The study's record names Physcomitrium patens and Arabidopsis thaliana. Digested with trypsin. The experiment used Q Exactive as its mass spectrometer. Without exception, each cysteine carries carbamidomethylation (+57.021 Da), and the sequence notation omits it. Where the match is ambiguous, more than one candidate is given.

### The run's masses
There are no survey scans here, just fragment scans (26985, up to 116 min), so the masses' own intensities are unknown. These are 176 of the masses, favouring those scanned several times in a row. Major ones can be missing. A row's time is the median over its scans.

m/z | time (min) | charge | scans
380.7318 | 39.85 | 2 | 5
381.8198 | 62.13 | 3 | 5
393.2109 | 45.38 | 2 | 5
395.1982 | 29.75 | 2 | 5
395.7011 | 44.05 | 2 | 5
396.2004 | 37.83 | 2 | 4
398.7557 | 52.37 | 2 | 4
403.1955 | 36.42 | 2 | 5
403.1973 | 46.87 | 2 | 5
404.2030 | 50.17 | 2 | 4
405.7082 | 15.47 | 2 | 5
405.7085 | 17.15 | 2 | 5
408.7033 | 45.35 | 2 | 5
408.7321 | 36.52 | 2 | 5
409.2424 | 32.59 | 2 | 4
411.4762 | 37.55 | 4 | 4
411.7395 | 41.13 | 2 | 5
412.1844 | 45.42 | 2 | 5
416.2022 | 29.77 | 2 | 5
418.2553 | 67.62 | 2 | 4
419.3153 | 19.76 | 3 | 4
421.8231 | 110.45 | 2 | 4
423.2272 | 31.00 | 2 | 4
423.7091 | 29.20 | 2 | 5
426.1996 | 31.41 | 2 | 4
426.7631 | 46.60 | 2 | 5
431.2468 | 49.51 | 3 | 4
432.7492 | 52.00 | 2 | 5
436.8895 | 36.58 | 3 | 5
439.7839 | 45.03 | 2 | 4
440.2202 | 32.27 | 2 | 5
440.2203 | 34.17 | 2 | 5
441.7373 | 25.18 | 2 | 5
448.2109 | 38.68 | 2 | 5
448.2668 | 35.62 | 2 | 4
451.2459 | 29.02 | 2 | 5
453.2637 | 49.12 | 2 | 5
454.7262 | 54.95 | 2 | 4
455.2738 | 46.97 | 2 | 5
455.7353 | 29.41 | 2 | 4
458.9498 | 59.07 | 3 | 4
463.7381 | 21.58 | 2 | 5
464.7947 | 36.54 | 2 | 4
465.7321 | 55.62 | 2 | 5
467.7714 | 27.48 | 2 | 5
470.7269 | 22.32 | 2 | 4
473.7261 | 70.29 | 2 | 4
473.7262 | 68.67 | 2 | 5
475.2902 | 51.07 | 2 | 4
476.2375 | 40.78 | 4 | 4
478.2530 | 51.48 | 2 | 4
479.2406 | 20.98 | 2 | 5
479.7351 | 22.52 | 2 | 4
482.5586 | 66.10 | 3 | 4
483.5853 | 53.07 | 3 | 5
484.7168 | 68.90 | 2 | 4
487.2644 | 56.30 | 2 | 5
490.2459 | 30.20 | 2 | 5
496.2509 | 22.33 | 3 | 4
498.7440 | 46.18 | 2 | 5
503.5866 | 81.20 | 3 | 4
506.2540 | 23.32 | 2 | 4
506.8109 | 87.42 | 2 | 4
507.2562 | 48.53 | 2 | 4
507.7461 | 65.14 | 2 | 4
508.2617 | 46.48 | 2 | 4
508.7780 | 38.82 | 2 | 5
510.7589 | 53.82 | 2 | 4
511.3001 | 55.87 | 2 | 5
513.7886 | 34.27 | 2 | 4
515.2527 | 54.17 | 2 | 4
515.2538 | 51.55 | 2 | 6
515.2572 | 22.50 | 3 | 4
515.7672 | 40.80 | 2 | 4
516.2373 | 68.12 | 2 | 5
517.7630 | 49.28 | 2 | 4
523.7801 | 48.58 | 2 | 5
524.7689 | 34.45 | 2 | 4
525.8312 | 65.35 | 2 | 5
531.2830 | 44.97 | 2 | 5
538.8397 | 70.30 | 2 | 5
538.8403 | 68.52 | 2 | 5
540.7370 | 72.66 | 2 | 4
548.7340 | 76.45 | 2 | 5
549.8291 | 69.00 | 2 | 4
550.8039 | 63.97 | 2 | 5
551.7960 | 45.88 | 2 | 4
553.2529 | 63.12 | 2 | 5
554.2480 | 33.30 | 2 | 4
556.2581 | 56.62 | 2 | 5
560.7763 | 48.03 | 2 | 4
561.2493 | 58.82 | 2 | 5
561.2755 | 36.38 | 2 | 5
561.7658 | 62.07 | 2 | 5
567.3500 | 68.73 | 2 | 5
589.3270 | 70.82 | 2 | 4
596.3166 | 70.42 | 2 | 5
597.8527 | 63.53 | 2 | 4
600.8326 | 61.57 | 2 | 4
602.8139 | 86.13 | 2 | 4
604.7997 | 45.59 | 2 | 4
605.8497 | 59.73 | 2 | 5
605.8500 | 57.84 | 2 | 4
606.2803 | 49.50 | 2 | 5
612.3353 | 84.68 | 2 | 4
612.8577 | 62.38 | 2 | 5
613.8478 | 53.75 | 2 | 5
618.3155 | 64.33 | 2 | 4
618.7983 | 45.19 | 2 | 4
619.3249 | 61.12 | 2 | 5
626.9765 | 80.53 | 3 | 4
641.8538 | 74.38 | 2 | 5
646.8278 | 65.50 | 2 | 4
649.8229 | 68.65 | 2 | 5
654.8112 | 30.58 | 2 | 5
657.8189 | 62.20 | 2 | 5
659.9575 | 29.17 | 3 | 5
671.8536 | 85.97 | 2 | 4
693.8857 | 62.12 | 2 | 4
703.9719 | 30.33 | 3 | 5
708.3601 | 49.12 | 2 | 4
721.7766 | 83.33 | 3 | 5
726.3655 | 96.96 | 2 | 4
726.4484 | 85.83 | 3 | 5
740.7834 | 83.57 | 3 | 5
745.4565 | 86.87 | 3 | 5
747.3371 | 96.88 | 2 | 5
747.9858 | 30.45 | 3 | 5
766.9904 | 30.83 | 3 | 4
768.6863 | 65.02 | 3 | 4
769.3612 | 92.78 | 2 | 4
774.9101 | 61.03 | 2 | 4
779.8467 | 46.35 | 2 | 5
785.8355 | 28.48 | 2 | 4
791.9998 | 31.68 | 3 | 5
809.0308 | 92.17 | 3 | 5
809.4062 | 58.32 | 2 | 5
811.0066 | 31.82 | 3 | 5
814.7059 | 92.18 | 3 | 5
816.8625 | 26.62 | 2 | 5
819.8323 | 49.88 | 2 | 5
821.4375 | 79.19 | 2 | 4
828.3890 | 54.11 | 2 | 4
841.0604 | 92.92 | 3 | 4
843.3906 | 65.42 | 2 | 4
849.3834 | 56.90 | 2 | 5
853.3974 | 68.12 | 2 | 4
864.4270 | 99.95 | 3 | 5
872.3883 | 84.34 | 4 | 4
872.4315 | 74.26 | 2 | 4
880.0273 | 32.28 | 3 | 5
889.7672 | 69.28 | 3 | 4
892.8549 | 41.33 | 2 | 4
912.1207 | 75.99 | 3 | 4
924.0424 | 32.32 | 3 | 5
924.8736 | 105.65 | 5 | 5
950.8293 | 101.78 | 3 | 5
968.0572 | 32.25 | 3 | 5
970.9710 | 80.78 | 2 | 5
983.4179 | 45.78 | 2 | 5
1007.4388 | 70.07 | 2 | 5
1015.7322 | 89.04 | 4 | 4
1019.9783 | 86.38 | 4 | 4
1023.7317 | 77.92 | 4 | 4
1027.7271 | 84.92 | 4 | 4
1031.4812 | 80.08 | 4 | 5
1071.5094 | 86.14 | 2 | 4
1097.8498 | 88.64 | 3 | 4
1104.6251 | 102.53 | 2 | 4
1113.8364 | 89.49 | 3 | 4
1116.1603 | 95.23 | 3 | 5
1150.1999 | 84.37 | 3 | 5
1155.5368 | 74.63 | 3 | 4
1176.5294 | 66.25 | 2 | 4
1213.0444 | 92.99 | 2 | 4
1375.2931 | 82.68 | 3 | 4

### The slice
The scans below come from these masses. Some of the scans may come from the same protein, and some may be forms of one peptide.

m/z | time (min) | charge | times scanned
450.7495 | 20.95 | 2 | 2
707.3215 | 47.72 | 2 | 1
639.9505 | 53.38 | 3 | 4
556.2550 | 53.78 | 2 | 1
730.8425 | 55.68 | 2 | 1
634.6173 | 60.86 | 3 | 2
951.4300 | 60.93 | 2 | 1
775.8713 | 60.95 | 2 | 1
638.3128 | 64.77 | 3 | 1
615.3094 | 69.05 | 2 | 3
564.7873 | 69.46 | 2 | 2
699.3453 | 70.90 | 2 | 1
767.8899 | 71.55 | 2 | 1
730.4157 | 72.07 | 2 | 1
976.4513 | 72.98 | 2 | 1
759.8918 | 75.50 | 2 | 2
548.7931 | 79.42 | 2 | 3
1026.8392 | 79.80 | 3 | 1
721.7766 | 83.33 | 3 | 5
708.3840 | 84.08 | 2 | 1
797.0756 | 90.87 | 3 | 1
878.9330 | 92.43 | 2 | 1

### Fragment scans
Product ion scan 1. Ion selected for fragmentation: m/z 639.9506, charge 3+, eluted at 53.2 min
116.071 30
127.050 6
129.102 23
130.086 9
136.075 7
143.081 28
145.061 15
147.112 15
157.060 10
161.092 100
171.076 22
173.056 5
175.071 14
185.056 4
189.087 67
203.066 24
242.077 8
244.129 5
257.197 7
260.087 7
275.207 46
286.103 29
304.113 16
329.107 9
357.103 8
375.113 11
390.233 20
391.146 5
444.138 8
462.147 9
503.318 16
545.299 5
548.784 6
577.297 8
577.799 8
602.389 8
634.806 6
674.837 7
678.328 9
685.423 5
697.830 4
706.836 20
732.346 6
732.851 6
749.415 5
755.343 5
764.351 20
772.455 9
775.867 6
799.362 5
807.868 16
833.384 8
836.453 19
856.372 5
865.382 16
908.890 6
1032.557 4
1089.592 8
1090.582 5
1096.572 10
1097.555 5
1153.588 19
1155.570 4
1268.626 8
Assignments: 147.112 [y1], 275.207 [y2], 390.233 [y3], 503.318 [y4], 602.389 [y5], 749.415 [y6], 836.453 [y7], 1096.572 [y9], 548.784 [y9++], 1153.588 [y10], 577.297 [y10++], 1268.626 [y11], 634.806 [y11++], 678.328 [y12++], 706.836 [y13++], 764.351 [y14++], 807.868 [y15++], 865.382 [y16++], 908.890 [y17++], 189.087 [b2], 304.113 [b3], 391.146 [b4], 129.102 [y1-H2O], 130.086 [y1-NH3], 257.197 [y2-H2O], 685.423 [y6-CH4SO], 772.455 [y7-CH4SO], 1089.592 [y10-CH4SO], 545.299 [y10-CH4SO++], 674.837 [y13-CH4SO++], 697.830 [y13-H2O++], 755.343 [y14-H2O++], 775.867 [y15-CH4SO++], 799.362 [y15-NH3++], 833.384 [y16-CH4SO++], 856.372 [y16-H2O++], 171.076 [b2-H2O], 286.103 [b3-H2O], 161.092 [a2], 127.050 [int(GS-H2O)], 145.061 [int(GS)], 173.056 [int(N[Deamidated]G)], 175.071 [int(SD-CO)], 185.056 [int(SD-H2O)], 203.066 [int(SD)], 242.077 [int(SN[Deamidated]G-H2O)], 244.129 [int(DK)], 260.087 [int(SN[Deamidated]G)], 375.113 [int(DSN[Deamidated]G)], 136.075 [immonium Y], 577.799 [y10++ isotope]
Proposed peptides: {"TSDSN[Deamidated]GSDGPYSM[Oxidation]VLDKK": "99%"}
Protein: EP1-like glycoprotein 2 (At1g78830, Q9ZVA2)

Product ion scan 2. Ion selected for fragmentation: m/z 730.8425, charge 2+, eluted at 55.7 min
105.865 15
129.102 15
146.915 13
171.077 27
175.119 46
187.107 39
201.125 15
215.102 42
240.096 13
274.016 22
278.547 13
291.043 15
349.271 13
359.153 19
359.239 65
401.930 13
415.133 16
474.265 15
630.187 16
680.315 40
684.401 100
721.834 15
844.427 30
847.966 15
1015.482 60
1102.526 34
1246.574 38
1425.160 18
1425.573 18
Assignments: 175.119 [y1], 359.239 [y3], 474.265 [y4], 684.401 [y6], 844.427 [y7], 1015.482 [y9], 1102.526 [y10], 1246.574 [y12], 680.315 [y13++], 215.102 [b2], 359.153 [b4], 187.107 [a2], 721.834 [precursor-H2O++], 171.077 [int(P[Oxidation]G)]
Proposed peptides: {"TP[Oxidation]GSSGNCPIDALR": "90%"}
Protein: Lipid transfer protein EARLI 1 (EARLI1, Q39176) (or a close relative)

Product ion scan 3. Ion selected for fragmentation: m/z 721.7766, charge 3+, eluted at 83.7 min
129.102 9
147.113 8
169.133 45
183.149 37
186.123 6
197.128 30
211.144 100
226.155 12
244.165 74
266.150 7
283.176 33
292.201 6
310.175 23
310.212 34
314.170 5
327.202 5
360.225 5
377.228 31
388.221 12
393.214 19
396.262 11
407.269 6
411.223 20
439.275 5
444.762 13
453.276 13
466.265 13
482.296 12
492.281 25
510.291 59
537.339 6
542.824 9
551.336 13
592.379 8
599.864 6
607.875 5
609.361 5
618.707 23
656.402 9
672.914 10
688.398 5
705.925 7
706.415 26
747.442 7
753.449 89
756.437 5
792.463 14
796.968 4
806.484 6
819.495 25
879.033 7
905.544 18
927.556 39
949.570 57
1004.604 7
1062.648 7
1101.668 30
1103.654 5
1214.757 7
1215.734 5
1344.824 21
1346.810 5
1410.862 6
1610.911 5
Assignments: none made
Proposed peptides: not identified

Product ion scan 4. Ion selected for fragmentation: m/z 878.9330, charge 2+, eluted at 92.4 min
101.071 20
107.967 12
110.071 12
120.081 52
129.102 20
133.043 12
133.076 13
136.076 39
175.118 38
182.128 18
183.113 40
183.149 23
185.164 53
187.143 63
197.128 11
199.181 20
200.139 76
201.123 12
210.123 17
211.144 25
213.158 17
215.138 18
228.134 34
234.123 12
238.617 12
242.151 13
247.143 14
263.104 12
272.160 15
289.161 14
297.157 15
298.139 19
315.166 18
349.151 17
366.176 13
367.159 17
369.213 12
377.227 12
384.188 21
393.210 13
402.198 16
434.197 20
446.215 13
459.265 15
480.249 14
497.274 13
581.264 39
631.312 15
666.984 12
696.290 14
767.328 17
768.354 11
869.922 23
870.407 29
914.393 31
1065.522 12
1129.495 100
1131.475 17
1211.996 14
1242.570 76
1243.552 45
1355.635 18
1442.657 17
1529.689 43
Assignments: 175.118 [y1], 434.197 [y4], 581.264 [y5], 696.290 [y6], 767.328 [y7], 914.393 [y8], 1129.495 [y10], 1242.570 [y11], 1355.635 [y12], 228.134 [b2], 315.166 [b3], 402.198 [b4], 210.123 [b2-H2O], 297.157 [b3-H2O], 298.139 [b3-NH3], 384.188 [b4-H2O], 497.274 [b5-H2O], 101.071 [a1], 200.139 [a2], 869.922 [precursor-H2O++], 870.407 [precursor-NH3++], 183.113 [int(SI-H2O)], 201.123 [int(SI)], 120.081 [immonium F]
Proposed peptides: {"QVSSILSQFADFSGDR": "99%"}
Protein: Probable pectinesterase/pectinesterase inhibitor 44 (PME44, Q9SMY7)

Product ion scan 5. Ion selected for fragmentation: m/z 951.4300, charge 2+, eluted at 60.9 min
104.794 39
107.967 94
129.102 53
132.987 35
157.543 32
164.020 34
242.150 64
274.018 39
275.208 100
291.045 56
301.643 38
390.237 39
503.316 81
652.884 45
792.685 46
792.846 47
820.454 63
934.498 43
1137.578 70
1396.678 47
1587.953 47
Against scan 1, the neutral mass is about 15.98 Da lighter. Recurring here: that scan's y2, y3 and y4. Shifted by that mass: that scan's y7 to 820.454, y10 to 1137.578.
Assignments: 275.208 [y2], 390.237 [y3], 503.316 [y4], 820.454 [y7], 1137.578 [y10], 1396.678 [y13], 129.102 [y1-H2O]
Proposed peptides: {"TSDSN[Deamidated]GSDGPYSMVLDKK": "60%", "TSDSNGSDGPYSMVLDKK with an M+1 precursor": "25%"}
A deamidated peptide is hard to tell from a heavier isotope of the unmodified one.
Protein: EP1-like glycoprotein 2 (At1g78830, Q9ZVA2)

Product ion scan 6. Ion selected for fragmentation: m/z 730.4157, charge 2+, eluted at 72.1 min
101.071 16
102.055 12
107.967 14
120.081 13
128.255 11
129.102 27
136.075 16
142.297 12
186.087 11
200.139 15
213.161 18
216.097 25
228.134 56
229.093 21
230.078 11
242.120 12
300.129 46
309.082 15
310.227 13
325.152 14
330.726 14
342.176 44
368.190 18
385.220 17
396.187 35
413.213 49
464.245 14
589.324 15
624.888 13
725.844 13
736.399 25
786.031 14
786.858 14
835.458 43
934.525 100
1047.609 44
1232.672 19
Assignments: 589.324 [y5], 736.399 [y6], 835.458 [y7], 934.525 [y8], 1047.609 [y9], 1232.672 [y11], 228.134 [b2], 342.176 [b3], 413.213 [b4], 129.102 [y1-H2O], 325.152 [b3-NH3], 396.187 [b4-NH3], 200.139 [a2], 186.087 [int(NA)], 216.097 [int(NT)], 229.093 [int(NN)], 300.129 [int(NNA)], 101.071 [immonium Q], 120.081 [immonium F]
Proposed peptides: {"INNAIVVFNTQVK": "99%"}
Protein: GDSL esterase/lipase At1g33811 (At1g33811, Q8L5Z1)

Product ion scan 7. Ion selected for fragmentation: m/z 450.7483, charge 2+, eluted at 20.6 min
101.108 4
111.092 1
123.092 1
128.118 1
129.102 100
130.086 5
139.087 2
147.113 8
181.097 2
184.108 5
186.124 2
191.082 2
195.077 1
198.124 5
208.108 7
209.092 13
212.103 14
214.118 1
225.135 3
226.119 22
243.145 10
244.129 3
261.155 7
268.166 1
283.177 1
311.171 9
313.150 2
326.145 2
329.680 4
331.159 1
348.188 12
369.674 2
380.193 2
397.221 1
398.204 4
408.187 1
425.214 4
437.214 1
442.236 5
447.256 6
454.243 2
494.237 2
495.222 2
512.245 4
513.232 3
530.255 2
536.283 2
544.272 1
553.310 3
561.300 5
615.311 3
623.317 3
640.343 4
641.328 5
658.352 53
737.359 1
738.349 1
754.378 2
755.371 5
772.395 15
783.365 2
Assignments: 147.113 [y1], 261.155 [y2], 348.188 [y3], 447.256 [y4], 561.300 [y5], 658.352 [y6], 329.680 [y6++], 772.395 [y7], 243.145 [b2], 454.243 [b4], 553.310 [b5], 640.343 [b6], 754.378 [b7], 129.102 [y1-H2O], 130.086 [y1-NH3], 244.129 [y2-NH3], 331.159 [y3-NH3], 544.272 [y5-NH3], 641.328 [y6-NH3], 755.371 [y7-NH3], 225.135 [b2-H2O], 226.119 [b2-NH3], 437.214 [b4-NH3], 536.283 [b5-NH3], 623.317 [b6-NH3], 737.359 [b7-NH3], 101.108 [a1], 442.236 [precursor-NH3++], 184.108 [int(NP-CO)], 186.124 [int(NV-CO)], 212.103 [int(NP)], 214.118 [int(NV)], 311.171 [int(PNV)], 326.145 [int(NPN)], 398.204 [int(PNVS)], 425.214 [int(NPNV)], 512.245 [int(PNVSN)]
Proposed peptides: {"KNPNVSNK": "99%"}
Protein: Peptidase A1 domain-containing protein (AXX17_At3g46910, A0A178VK55)

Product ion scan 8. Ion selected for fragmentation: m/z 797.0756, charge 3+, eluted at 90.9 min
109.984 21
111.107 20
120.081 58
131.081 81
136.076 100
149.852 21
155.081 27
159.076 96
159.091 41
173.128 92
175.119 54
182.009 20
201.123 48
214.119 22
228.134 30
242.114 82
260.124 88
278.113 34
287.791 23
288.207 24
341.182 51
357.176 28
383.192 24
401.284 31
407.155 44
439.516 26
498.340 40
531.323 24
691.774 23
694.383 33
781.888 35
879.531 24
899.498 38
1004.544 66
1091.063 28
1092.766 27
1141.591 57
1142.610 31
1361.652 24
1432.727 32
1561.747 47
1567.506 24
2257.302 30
Assignments: 175.119 [y1], 288.207 [y2], 401.284 [y3], 1004.544 [y8], 1141.591 [y9], 1432.727 [y12], 1561.747 [y13], 159.076 [b2], 260.124 [b3], 899.498 [y7-H2O], 242.114 [b3-H2O], 341.182 [b4-H2O], 131.081 [a2], 173.128 [int(TV-CO)], 201.123 [int(TV)], 228.134 [int(NL)], 357.176 [int(ENL)], 136.076 [immonium Y], 159.091 [immonium W]
Proposed peptides: {"SATVENLIEAGYHSW[Oxidation]SNLLLR": "35%"}
Protein: Uncharacterized protein (AXX17_At5g42130, A0A178UIR5), if the peptide is right

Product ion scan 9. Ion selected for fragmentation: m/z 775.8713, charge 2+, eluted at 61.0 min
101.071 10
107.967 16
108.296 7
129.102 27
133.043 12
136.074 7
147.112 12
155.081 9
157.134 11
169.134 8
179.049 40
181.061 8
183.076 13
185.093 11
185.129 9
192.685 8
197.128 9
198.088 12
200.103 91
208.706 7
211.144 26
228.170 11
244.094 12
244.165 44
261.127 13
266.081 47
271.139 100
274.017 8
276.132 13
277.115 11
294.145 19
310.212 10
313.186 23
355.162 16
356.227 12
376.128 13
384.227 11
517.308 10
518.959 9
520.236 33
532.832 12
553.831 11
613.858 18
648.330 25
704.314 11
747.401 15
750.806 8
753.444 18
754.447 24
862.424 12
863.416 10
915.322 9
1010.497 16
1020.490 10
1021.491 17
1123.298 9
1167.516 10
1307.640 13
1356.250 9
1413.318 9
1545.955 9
Assignments: 294.145 [y2], 520.236 [y4], 648.330 [y5], 747.401 [y6], 862.424 [y7], 1020.490 [y9], 1167.516 [y10], 200.103 [b2], 271.139 [b3], 384.227 [b4], 276.132 [y2-H2O], 277.115 [y2-NH3], 183.076 [b2-NH3], 356.227 [a4], 313.186 [int(QAL)], 355.162 [int(PEQ)], 101.071 [immonium Q]
Proposed peptides: {"AQALM[Oxidation]SADVKPEQF": "90%"}
Protein: Hyperosmolality-gated Ca2+ permeable channel 3.1 (OSCA3.1, Q9C8G5)

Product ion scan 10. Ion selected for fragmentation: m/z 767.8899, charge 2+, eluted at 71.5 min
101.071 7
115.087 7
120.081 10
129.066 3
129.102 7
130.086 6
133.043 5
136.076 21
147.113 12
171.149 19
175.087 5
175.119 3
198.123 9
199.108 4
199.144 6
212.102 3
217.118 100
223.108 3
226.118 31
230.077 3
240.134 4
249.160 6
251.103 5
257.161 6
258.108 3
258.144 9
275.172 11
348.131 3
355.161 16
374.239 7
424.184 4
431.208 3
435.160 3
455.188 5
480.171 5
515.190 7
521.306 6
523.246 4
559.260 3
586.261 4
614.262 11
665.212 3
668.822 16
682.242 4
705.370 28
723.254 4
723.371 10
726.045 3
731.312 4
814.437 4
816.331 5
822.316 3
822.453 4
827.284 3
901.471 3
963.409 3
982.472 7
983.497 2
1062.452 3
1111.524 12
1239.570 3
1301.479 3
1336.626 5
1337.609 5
Assignments: 147.113 [y1], 275.172 [y2], 374.239 [y3], 521.306 [y4], 723.371 [y5], 822.453 [y6], 982.472 [y7], 1111.524 [y8], 1239.570 [y9], 1336.626 [y10], 668.822 [y10++], 199.144 [b2], 129.102 [y1-H2O], 130.086 [y1-NH3], 257.161 [y2-H2O], 258.144 [y2-NH3], 171.149 [a2], 355.161 [int(PQE)], 515.190 [int(PQEC)], 614.262 [int(PQECV)], 816.331 [int(PQECVW[Oxidation])], 101.071 [immonium Q], 120.081 [immonium F], 133.043 [immonium C(cam)]
Proposed peptides: {"VVPQECVW[Oxidation]FVQK": "90%"}
Protein: Uncharacterized protein (AXX17_At5g42130, A0A178UIR5)

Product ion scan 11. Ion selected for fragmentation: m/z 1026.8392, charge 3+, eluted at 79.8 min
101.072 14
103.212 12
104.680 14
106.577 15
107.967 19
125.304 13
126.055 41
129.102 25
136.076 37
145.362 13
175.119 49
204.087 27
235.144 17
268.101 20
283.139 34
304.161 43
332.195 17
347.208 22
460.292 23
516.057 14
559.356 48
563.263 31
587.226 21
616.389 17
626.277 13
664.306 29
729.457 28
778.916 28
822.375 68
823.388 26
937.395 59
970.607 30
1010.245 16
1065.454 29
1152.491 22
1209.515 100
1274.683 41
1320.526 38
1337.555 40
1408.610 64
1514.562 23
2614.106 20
Assignments: 175.119 [y1], 304.161 [y2], 563.263 [y4], 664.306 [y5], 822.375 [y7], 937.395 [y8], 1065.454 [y9], 1152.491 [y10], 1209.515 [y11], 1337.555 [y12], 1408.610 [y13], 347.208 [b3], 460.292 [b4], 559.356 [b5], 616.389 [b6], 729.457 [b7], 970.607 [b10], 1274.683 [b13], 778.916 [b16++], 1320.526 [y12-NH3], 283.139 [int(PNA)], 332.195 [int(FAL)], 101.072 [immonium Q]
Proposed peptides: {"KFALVGIGAIGCSPNALAQGSQDGTTCVER with an M+1 precursor": "90%"}
Protein: GDSL esterase/lipase At1g29660 (At1g29660, Q9C7N5)

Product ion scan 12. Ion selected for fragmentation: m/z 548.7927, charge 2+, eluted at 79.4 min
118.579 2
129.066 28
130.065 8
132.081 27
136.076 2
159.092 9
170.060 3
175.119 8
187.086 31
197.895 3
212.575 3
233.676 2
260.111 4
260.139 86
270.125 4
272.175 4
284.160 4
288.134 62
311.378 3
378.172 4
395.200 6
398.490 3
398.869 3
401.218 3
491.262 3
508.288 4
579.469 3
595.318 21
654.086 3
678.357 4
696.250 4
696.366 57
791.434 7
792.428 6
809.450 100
Assignments: 175.119 [y1], 395.200 [y3], 508.288 [y4], 595.318 [y5], 696.366 [y6], 809.450 [y7], 288.134 [b2], 401.218 [b3], 378.172 [y3-NH3], 491.262 [y4-NH3], 678.357 [y6-H2O], 791.434 [y7-H2O], 792.428 [y7-NH3], 270.125 [b2-H2O], 260.139 [a2], 136.076 [immonium Y], 159.092 [immonium W]
Proposed peptides: {"TWLTSLGYR": "99%"}
Protein: Uncharacterized protein (AXX17_At5g42130, A0A178UIR5)

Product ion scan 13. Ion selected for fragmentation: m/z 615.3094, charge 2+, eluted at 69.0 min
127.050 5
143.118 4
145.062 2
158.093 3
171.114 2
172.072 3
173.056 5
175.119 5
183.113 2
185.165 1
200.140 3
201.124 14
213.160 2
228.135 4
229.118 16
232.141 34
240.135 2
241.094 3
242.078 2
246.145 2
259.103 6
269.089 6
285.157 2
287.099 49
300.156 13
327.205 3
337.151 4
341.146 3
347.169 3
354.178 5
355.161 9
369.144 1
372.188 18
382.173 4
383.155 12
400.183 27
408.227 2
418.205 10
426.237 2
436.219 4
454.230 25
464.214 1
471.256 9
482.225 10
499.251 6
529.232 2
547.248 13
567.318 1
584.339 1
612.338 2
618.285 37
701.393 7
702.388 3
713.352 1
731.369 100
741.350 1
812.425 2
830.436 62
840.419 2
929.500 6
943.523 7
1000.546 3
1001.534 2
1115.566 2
Assignments: 175.119 [y1], 232.141 [y2], 347.169 [y3], 418.205 [y4], 547.248 [y5], 618.285 [y6], 731.369 [y7], 830.436 [y8], 943.523 [y9], 173.056 [b2], 287.099 [b3], 400.183 [b4], 499.251 [b5], 612.338 [b6], 158.093 [y1-NH3], 529.232 [y5-H2O], 713.352 [y7-H2O], 269.089 [b3-H2O], 382.173 [b4-H2O], 383.155 [b4-NH3], 482.225 [b5-NH3], 145.062 [a2], 259.103 [a3], 372.188 [a4], 471.256 [a5], 584.339 [a6], 172.072 [int(GN)], 185.165 [int(LV-CO)], 200.140 [int(NL-CO)], 213.160 [int(LV)], 228.135 [int(NL)], 285.157 [int(GNL)], 327.205 [int(NLV)]
Proposed peptides: {"N[Deamidated]GNLVLAEADGR": "70%", "NGN[Deamidated]LVLAEADGR": "25%"}
The fragments leave the site open.
Protein: EP1-like glycoprotein 2 (At1g78830, Q9ZVA2)

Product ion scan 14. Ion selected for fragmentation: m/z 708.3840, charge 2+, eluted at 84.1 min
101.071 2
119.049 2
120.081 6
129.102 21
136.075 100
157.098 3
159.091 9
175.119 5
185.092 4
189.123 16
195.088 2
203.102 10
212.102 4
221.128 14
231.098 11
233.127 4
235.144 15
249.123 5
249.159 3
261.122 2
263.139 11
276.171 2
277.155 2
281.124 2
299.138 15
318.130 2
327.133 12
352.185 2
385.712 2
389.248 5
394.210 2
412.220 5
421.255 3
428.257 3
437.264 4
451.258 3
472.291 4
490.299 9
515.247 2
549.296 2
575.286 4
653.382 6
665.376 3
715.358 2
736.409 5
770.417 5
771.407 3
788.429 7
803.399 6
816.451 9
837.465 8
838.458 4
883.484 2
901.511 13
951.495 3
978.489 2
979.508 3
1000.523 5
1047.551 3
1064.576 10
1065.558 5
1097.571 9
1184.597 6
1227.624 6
Assignments: 189.123 [y2], 352.185 [y3], 515.247 [y4], 715.358 [y6], 249.123 [b2], 490.299 [b4], 788.429 [b7], 901.511 [b8], 451.258 [b8++], 1064.576 [b9], 1227.624 [b10], 472.291 [b4-H2O], 770.417 [b7-H2O], 771.407 [b7-NH3], 385.712 [b7-H2O++], 883.484 [b8-H2O], 1047.551 [b9-NH3], 221.128 [a2], 212.102 [int(PN)], 235.144 [int(YV-CO)], 249.159 [int(IY-CO)], 263.139 [int(YV)], 276.171 [int(FK)], 277.155 [int(IY)], 299.138 [int(YY-CO)], 327.133 [int(YY)], 412.220 [int(LPNS)], 120.081 [immonium F], 136.075 [immonium Y]
Proposed peptides: {"TFKLPNSIYYVA": "99%"}
Protein: Uncharacterized protein (AXX17_At5g42130, A0A178UIR5)

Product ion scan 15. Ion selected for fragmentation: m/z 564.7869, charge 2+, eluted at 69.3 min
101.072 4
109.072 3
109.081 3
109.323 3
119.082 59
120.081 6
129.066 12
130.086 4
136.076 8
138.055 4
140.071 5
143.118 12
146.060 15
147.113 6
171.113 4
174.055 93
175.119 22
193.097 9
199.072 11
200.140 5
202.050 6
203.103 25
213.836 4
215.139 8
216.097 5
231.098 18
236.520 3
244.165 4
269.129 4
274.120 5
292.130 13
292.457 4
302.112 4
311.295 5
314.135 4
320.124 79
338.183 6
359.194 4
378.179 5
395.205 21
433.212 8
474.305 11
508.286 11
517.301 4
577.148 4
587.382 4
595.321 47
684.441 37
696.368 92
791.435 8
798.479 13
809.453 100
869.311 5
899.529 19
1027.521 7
Compared with scan 12, this peptide measures about 31.99 Da heavier. The peaks in common include that scan's y1, y3, y4, y5, y6 and y7. Moved by the same mass: that scan's b2 to 320.124, b3 to 433.212.
Assignments: 175.119 [y1], 338.183 [y2], 395.205 [y3], 508.286 [y4], 595.321 [y5], 696.368 [y6], 809.453 [y7], 1027.521 [y8], 320.124 [b2], 433.212 [b3], 378.179 [y3-NH3], 791.435 [y7-H2O], 302.112 [b2-H2O], 292.130 [a2], 143.118 [int(LG-CO)], 171.113 [int(LG)], 215.139 [int(LT)], 359.194 [int(TSLG)], 136.076 [immonium Y]
Proposed peptides: {"TW[Dioxidation]LTSLGYR": "90%"}
Protein: Uncharacterized protein (AXX17_At5g42130, A0A178UIR5)

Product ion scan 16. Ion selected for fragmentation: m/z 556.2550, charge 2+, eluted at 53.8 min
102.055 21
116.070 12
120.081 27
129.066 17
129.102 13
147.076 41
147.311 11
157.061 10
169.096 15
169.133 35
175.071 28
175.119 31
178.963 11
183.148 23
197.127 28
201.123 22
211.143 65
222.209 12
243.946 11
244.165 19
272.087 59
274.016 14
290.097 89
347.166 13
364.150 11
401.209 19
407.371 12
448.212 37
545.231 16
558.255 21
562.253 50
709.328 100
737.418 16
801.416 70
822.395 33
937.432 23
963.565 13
Assignments: 175.119 [y1], 347.166 [y3], 448.212 [y4], 562.253 [y5], 709.328 [y6], 822.395 [y7], 937.432 [y8], 175.071 [b2], 290.097 [b3], 545.231 [y5-NH3], 157.061 [b2-H2O], 272.087 [b3-H2O], 147.076 [a2], 120.081 [immonium F]
Proposed peptides: {"SSDLFNTGDR": "99%"}
Protein: Serine carboxypeptidase-like 25 (SCPL25, Q8L9Y0)

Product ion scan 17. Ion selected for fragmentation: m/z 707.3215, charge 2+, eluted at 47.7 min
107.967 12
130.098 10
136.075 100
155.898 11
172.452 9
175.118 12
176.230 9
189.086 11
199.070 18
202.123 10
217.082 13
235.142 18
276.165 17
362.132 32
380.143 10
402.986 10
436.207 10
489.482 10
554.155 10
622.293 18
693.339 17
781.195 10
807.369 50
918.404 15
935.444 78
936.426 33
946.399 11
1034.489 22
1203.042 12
Assignments: 175.118 [y1], 276.165 [y2], 622.293 [y5], 693.339 [y6], 807.369 [y7], 935.444 [y8], 1034.489 [y9], 217.082 [b2], 380.143 [b3], 918.404 [y8-NH3], 199.070 [b2-H2O], 362.132 [b3-H2O], 189.086 [a2], 136.075 [immonium Y]
Proposed peptides: {"ESYVQNACSVTR": "99%"}
Protein: Pectinesterase inhibitor domain-containing protein (At3g62820, A0A384KS64)

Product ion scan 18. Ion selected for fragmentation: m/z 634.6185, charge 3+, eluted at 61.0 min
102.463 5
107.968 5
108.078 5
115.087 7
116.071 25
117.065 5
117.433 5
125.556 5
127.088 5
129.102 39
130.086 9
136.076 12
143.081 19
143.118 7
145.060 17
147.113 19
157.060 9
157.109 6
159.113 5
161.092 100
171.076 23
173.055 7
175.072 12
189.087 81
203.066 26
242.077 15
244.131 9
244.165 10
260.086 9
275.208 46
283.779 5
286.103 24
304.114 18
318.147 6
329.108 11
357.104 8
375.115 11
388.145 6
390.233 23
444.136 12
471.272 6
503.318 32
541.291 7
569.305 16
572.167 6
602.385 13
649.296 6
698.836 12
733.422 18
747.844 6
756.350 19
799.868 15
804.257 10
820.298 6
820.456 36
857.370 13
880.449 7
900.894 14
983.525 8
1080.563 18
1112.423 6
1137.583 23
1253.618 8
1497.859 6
Against scan 1, this peptide measures about 16.00 Da lighter. The peaks in common include scan 1's b2, b3, y1, y2, y3, y4 and y5. Moved by the same mass, divided by the ion's charge: that scan's y6 to 733.422, y7 to 820.456, y9 to 1080.563, y10 to 1137.583, y10++ to 569.305.
Assignments: 147.113 [y1], 275.208 [y2], 390.233 [y3], 503.318 [y4], 602.385 [y5], 733.422 [y6], 820.456 [y7], 983.525 [y8], 1080.563 [y9], 1137.583 [y10], 569.305 [y10++], 698.836 [y13++], 756.350 [y14++], 799.868 [y15++], 857.370 [y16++], 900.894 [y17++], 189.087 [b2], 304.114 [b3], 129.102 [y1-H2O], 130.086 [y1-NH3], 747.844 [y14-NH3++], 171.076 [b2-H2O], 286.103 [b3-H2O], 804.257 [b9-H2O], 161.092 [a2], 117.065 [int(GS-CO)], 145.060 [int(GS)], 173.055 [int(N[Deamidated]G)], 175.072 [int(SD-CO)], 203.066 [int(SD)], 242.077 [int(SN[Deamidated]G-H2O)], 260.086 [int(SN[Deamidated]G)], 318.147 [int(SMV)], 375.115 [int(DSN[Deamidated]G)], 136.076 [immonium Y]
Proposed peptides: {"TSDSN[Deamidated]GSDGPYSMVLDKK": "98%"}
Protein: EP1-like glycoprotein 2 (At1g78830, Q9ZVA2)

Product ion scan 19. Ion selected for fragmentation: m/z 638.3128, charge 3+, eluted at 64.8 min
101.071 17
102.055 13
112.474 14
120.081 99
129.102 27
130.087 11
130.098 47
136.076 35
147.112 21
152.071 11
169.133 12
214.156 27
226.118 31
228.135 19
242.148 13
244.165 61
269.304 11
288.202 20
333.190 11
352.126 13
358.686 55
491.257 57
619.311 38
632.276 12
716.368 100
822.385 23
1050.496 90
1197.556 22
Assignments: 333.190 [y3], 491.257 [y5], 619.311 [y6], 716.368 [y7], 358.686 [y7++], 822.385 [b7], 1050.496 [b9], 1197.556 [b10], 226.118 [int(PQ)], 101.071 [immonium Q], 120.081 [immonium F], 136.076 [immonium Y]
Proposed peptides: {"ANYRPYGIDFPQGTTGR": "90%"}
Protein: GDSL esterase/lipase At1g33811 (At1g33811, Q8L5Z1)

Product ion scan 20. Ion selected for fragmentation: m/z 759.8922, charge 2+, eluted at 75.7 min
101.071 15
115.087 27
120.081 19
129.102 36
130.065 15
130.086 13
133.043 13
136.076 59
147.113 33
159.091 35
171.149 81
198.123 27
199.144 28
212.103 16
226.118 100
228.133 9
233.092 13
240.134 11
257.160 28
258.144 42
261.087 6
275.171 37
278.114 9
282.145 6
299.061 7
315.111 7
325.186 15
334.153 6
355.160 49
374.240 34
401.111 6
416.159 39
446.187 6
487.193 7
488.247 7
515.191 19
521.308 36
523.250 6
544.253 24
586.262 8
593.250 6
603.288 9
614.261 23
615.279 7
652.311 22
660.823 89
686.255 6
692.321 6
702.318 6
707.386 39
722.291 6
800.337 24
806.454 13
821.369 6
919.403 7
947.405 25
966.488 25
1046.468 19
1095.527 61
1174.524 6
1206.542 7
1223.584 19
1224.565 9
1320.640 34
Relative to scan 10, this peptide measures about 16.00 Da lighter. Shared peaks include scan 10's b2, y1, y2, y3 and y4. Shifted by that mass: that scan's y5 to 707.386, y6 to 806.454, y7 to 966.488, y8 to 1095.527, y9 to 1223.584.
Assignments: 147.113 [y1], 275.171 [y2], 374.240 [y3], 521.308 [y4], 707.386 [y5], 806.454 [y6], 966.488 [y7], 1095.527 [y8], 1223.584 [y9], 1320.640 [y10], 660.823 [y10++], 199.144 [b2], 129.102 [y1-H2O], 130.086 [y1-NH3], 257.160 [y2-H2O], 258.144 [y2-NH3], 603.288 [y9-H2O++], 652.311 [y10-NH3++], 171.149 [a2], 198.123 [int(PQ-CO)], 226.118 [int(PQ)], 228.133 [int(VQ)], 325.186 [int(VPQ)], 334.153 [int(WF)], 355.160 [int(PQE)], 446.187 [int(CVW)], 515.191 [int(PQEC)], 593.250 [int(CVWF)], 614.261 [int(PQECV)], 800.337 [int(PQECVW)], 101.071 [immonium Q], 120.081 [immonium F], 133.043 [immonium C(cam)], 159.091 [immonium W]
Proposed peptides: {"VVPQECVWFVQK": "99%"}
Protein: Uncharacterized protein (AXX17_At5g42130, A0A178UIR5)

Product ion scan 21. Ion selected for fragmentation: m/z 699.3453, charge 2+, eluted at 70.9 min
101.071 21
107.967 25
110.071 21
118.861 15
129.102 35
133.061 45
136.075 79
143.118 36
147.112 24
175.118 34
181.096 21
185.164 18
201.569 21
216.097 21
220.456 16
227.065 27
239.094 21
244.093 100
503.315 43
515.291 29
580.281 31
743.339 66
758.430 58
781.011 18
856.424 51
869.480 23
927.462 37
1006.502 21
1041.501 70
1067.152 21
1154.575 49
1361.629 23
Assignments: 175.118 [y1], 580.281 [y5], 743.339 [y6], 856.424 [y7], 927.462 [y8], 1041.501 [y9], 1154.575 [y10], 244.093 [b2], 227.065 [b2-NH3], 216.097 [a2], 101.071 [immonium Q], 136.075 [immonium Y]
Proposed peptides: {"DQLNALYNYGAR": "99%"}
Protein: GDSL esterase/lipase At1g29660 (At1g29660, Q9C7N5)

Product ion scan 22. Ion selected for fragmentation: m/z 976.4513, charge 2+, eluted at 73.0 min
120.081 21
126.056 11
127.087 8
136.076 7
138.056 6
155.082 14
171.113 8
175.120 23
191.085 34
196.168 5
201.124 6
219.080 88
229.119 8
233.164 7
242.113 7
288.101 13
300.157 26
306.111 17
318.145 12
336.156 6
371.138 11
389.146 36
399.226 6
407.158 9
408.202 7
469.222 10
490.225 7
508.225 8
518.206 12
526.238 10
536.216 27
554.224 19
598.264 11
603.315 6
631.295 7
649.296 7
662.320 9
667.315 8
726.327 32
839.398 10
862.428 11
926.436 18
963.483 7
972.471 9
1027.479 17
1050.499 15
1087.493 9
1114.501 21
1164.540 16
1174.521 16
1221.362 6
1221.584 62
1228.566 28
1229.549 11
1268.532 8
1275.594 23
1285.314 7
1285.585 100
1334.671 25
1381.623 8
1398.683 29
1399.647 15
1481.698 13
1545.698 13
Assignments: 175.120 [y1], 469.222 [y3], 598.264 [y4], 726.327 [y5], 839.398 [y6], 926.436 [y7], 1027.479 [y8], 1114.501 [y9], 1228.566 [y10], 1285.585 [y11], 1398.683 [y12], 219.080 [b2], 306.111 [b3], 407.158 [b4], 554.224 [b5], 667.315 [b6], 963.483 [y8-CH4SO], 1221.584 [y11-CH4SO], 1334.671 [y12-CH4SO], 1381.623 [y12-NH3], 288.101 [b3-H2O], 389.146 [b4-H2O], 536.216 [b5-H2O], 649.296 [b6-H2O], 191.085 [a2], 171.113 [int(IG)], 201.124 [int(SI)], 318.145 [int(STF-H2O)], 336.156 [int(STF)], 120.081 [immonium F]
Proposed peptides: {"MSSTFIGNSTSIQEM[Oxidation]FR": "99%"}
Protein: Tubulin beta chain (LOC112282599, A0A2K1KKE2, Physcomitrium patens)

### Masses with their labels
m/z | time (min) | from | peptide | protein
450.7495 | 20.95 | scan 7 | KNPNVSNK | Peptidase A1 domain-containing protein (A0A178VK55)
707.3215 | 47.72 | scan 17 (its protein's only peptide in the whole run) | ESYVQNACSVTR | Pectinesterase inhibitor domain-containing protein (A0A384KS64) (rests on one peptide)
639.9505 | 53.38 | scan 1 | TSDSN[Deamidated]GSDGPYSM[Oxidation]VLDKK | At1g78830
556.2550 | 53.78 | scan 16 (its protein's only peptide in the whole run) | SSDLFNTGDR | SCPL25 (rests on one peptide)
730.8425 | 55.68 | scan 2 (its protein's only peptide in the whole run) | TP[Oxidation]GSSGNCPIDALR | EARLI1 (or a close relative) (rests on one peptide)
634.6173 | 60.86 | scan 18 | TSDSN[Deamidated]GSDGPYSMVLDKK | At1g78830
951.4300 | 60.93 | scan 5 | TSDSN[Deamidated]GSDGPYSMVLDKK (uncertain) | At1g78830
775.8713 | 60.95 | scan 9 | AQALM[Oxidation]SADVKPEQF | OSCA3.1
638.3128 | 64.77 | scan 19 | ANYRPYGIDFPQGTTGR | At1g33811
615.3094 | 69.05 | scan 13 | N[Deamidated]GNLVLAEADGR (site uncertain) | At1g78830
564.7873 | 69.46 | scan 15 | TW[Dioxidation]LTSLGYR | Uncharacterized protein (A0A178UIR5)
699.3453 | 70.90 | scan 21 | DQLNALYNYGAR | At1g29660
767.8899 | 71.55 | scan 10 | VVPQECVW[Oxidation]FVQK | Uncharacterized protein (A0A178UIR5)
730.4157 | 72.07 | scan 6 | INNAIVVFNTQVK | At1g33811
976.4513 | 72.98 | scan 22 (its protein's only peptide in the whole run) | MSSTFIGNSTSIQEM[Oxidation]FR | Tubulin beta chain (A0A2K1KKE2) (rests on one peptide)
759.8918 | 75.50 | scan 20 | VVPQECVWFVQK | Uncharacterized protein (A0A178UIR5)
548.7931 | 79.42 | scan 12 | TWLTSLGYR | Uncharacterized protein (A0A178UIR5)
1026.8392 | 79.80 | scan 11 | KFALVGIGAIGCSPNALAQGSQDGTTCVER with an M+1 precursor | At1g29660
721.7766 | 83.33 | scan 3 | unassigned | -
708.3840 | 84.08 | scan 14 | TFKLPNSIYYVA | Uncharacterized protein (A0A178UIR5)
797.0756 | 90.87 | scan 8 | SATVENLIEAGYHSW[Oxidation]SNLLLR (only a guess) | Uncharacterized protein (A0A178UIR5), if the peptide is right
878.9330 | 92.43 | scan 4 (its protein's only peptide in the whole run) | QVSSILSQFADFSGDR | PME44 (rests on one peptide)

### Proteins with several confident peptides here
- Scans 1, 5, 13 and 18: 2 peptides of EP1-like glycoprotein 2 (At1g78830, Q9ZVA2). These scans cover residues 114-125 and 187-204 of its 455 residues.
- Scans 6 and 19: 2 peptides of GDSL esterase/lipase At1g33811 (At1g33811, Q8L5Z1). These scans cover residues 57-73 and 251-263 of its 370 residues.
- Scans 10, 12, 14, 15 and 20: 3 peptides of Uncharacterized protein (AXX17_At5g42130, A0A178UIR5). These scans cover residues 73-84, 232-240 and 261-272 of its 272 residues. Scan 8 may belong here too.
- Scans 11 and 21: 2 peptides of GDSL esterase/lipase At1g29660 (At1g29660, Q9C7N5). These scans cover residues 202-243 of its 364 residues.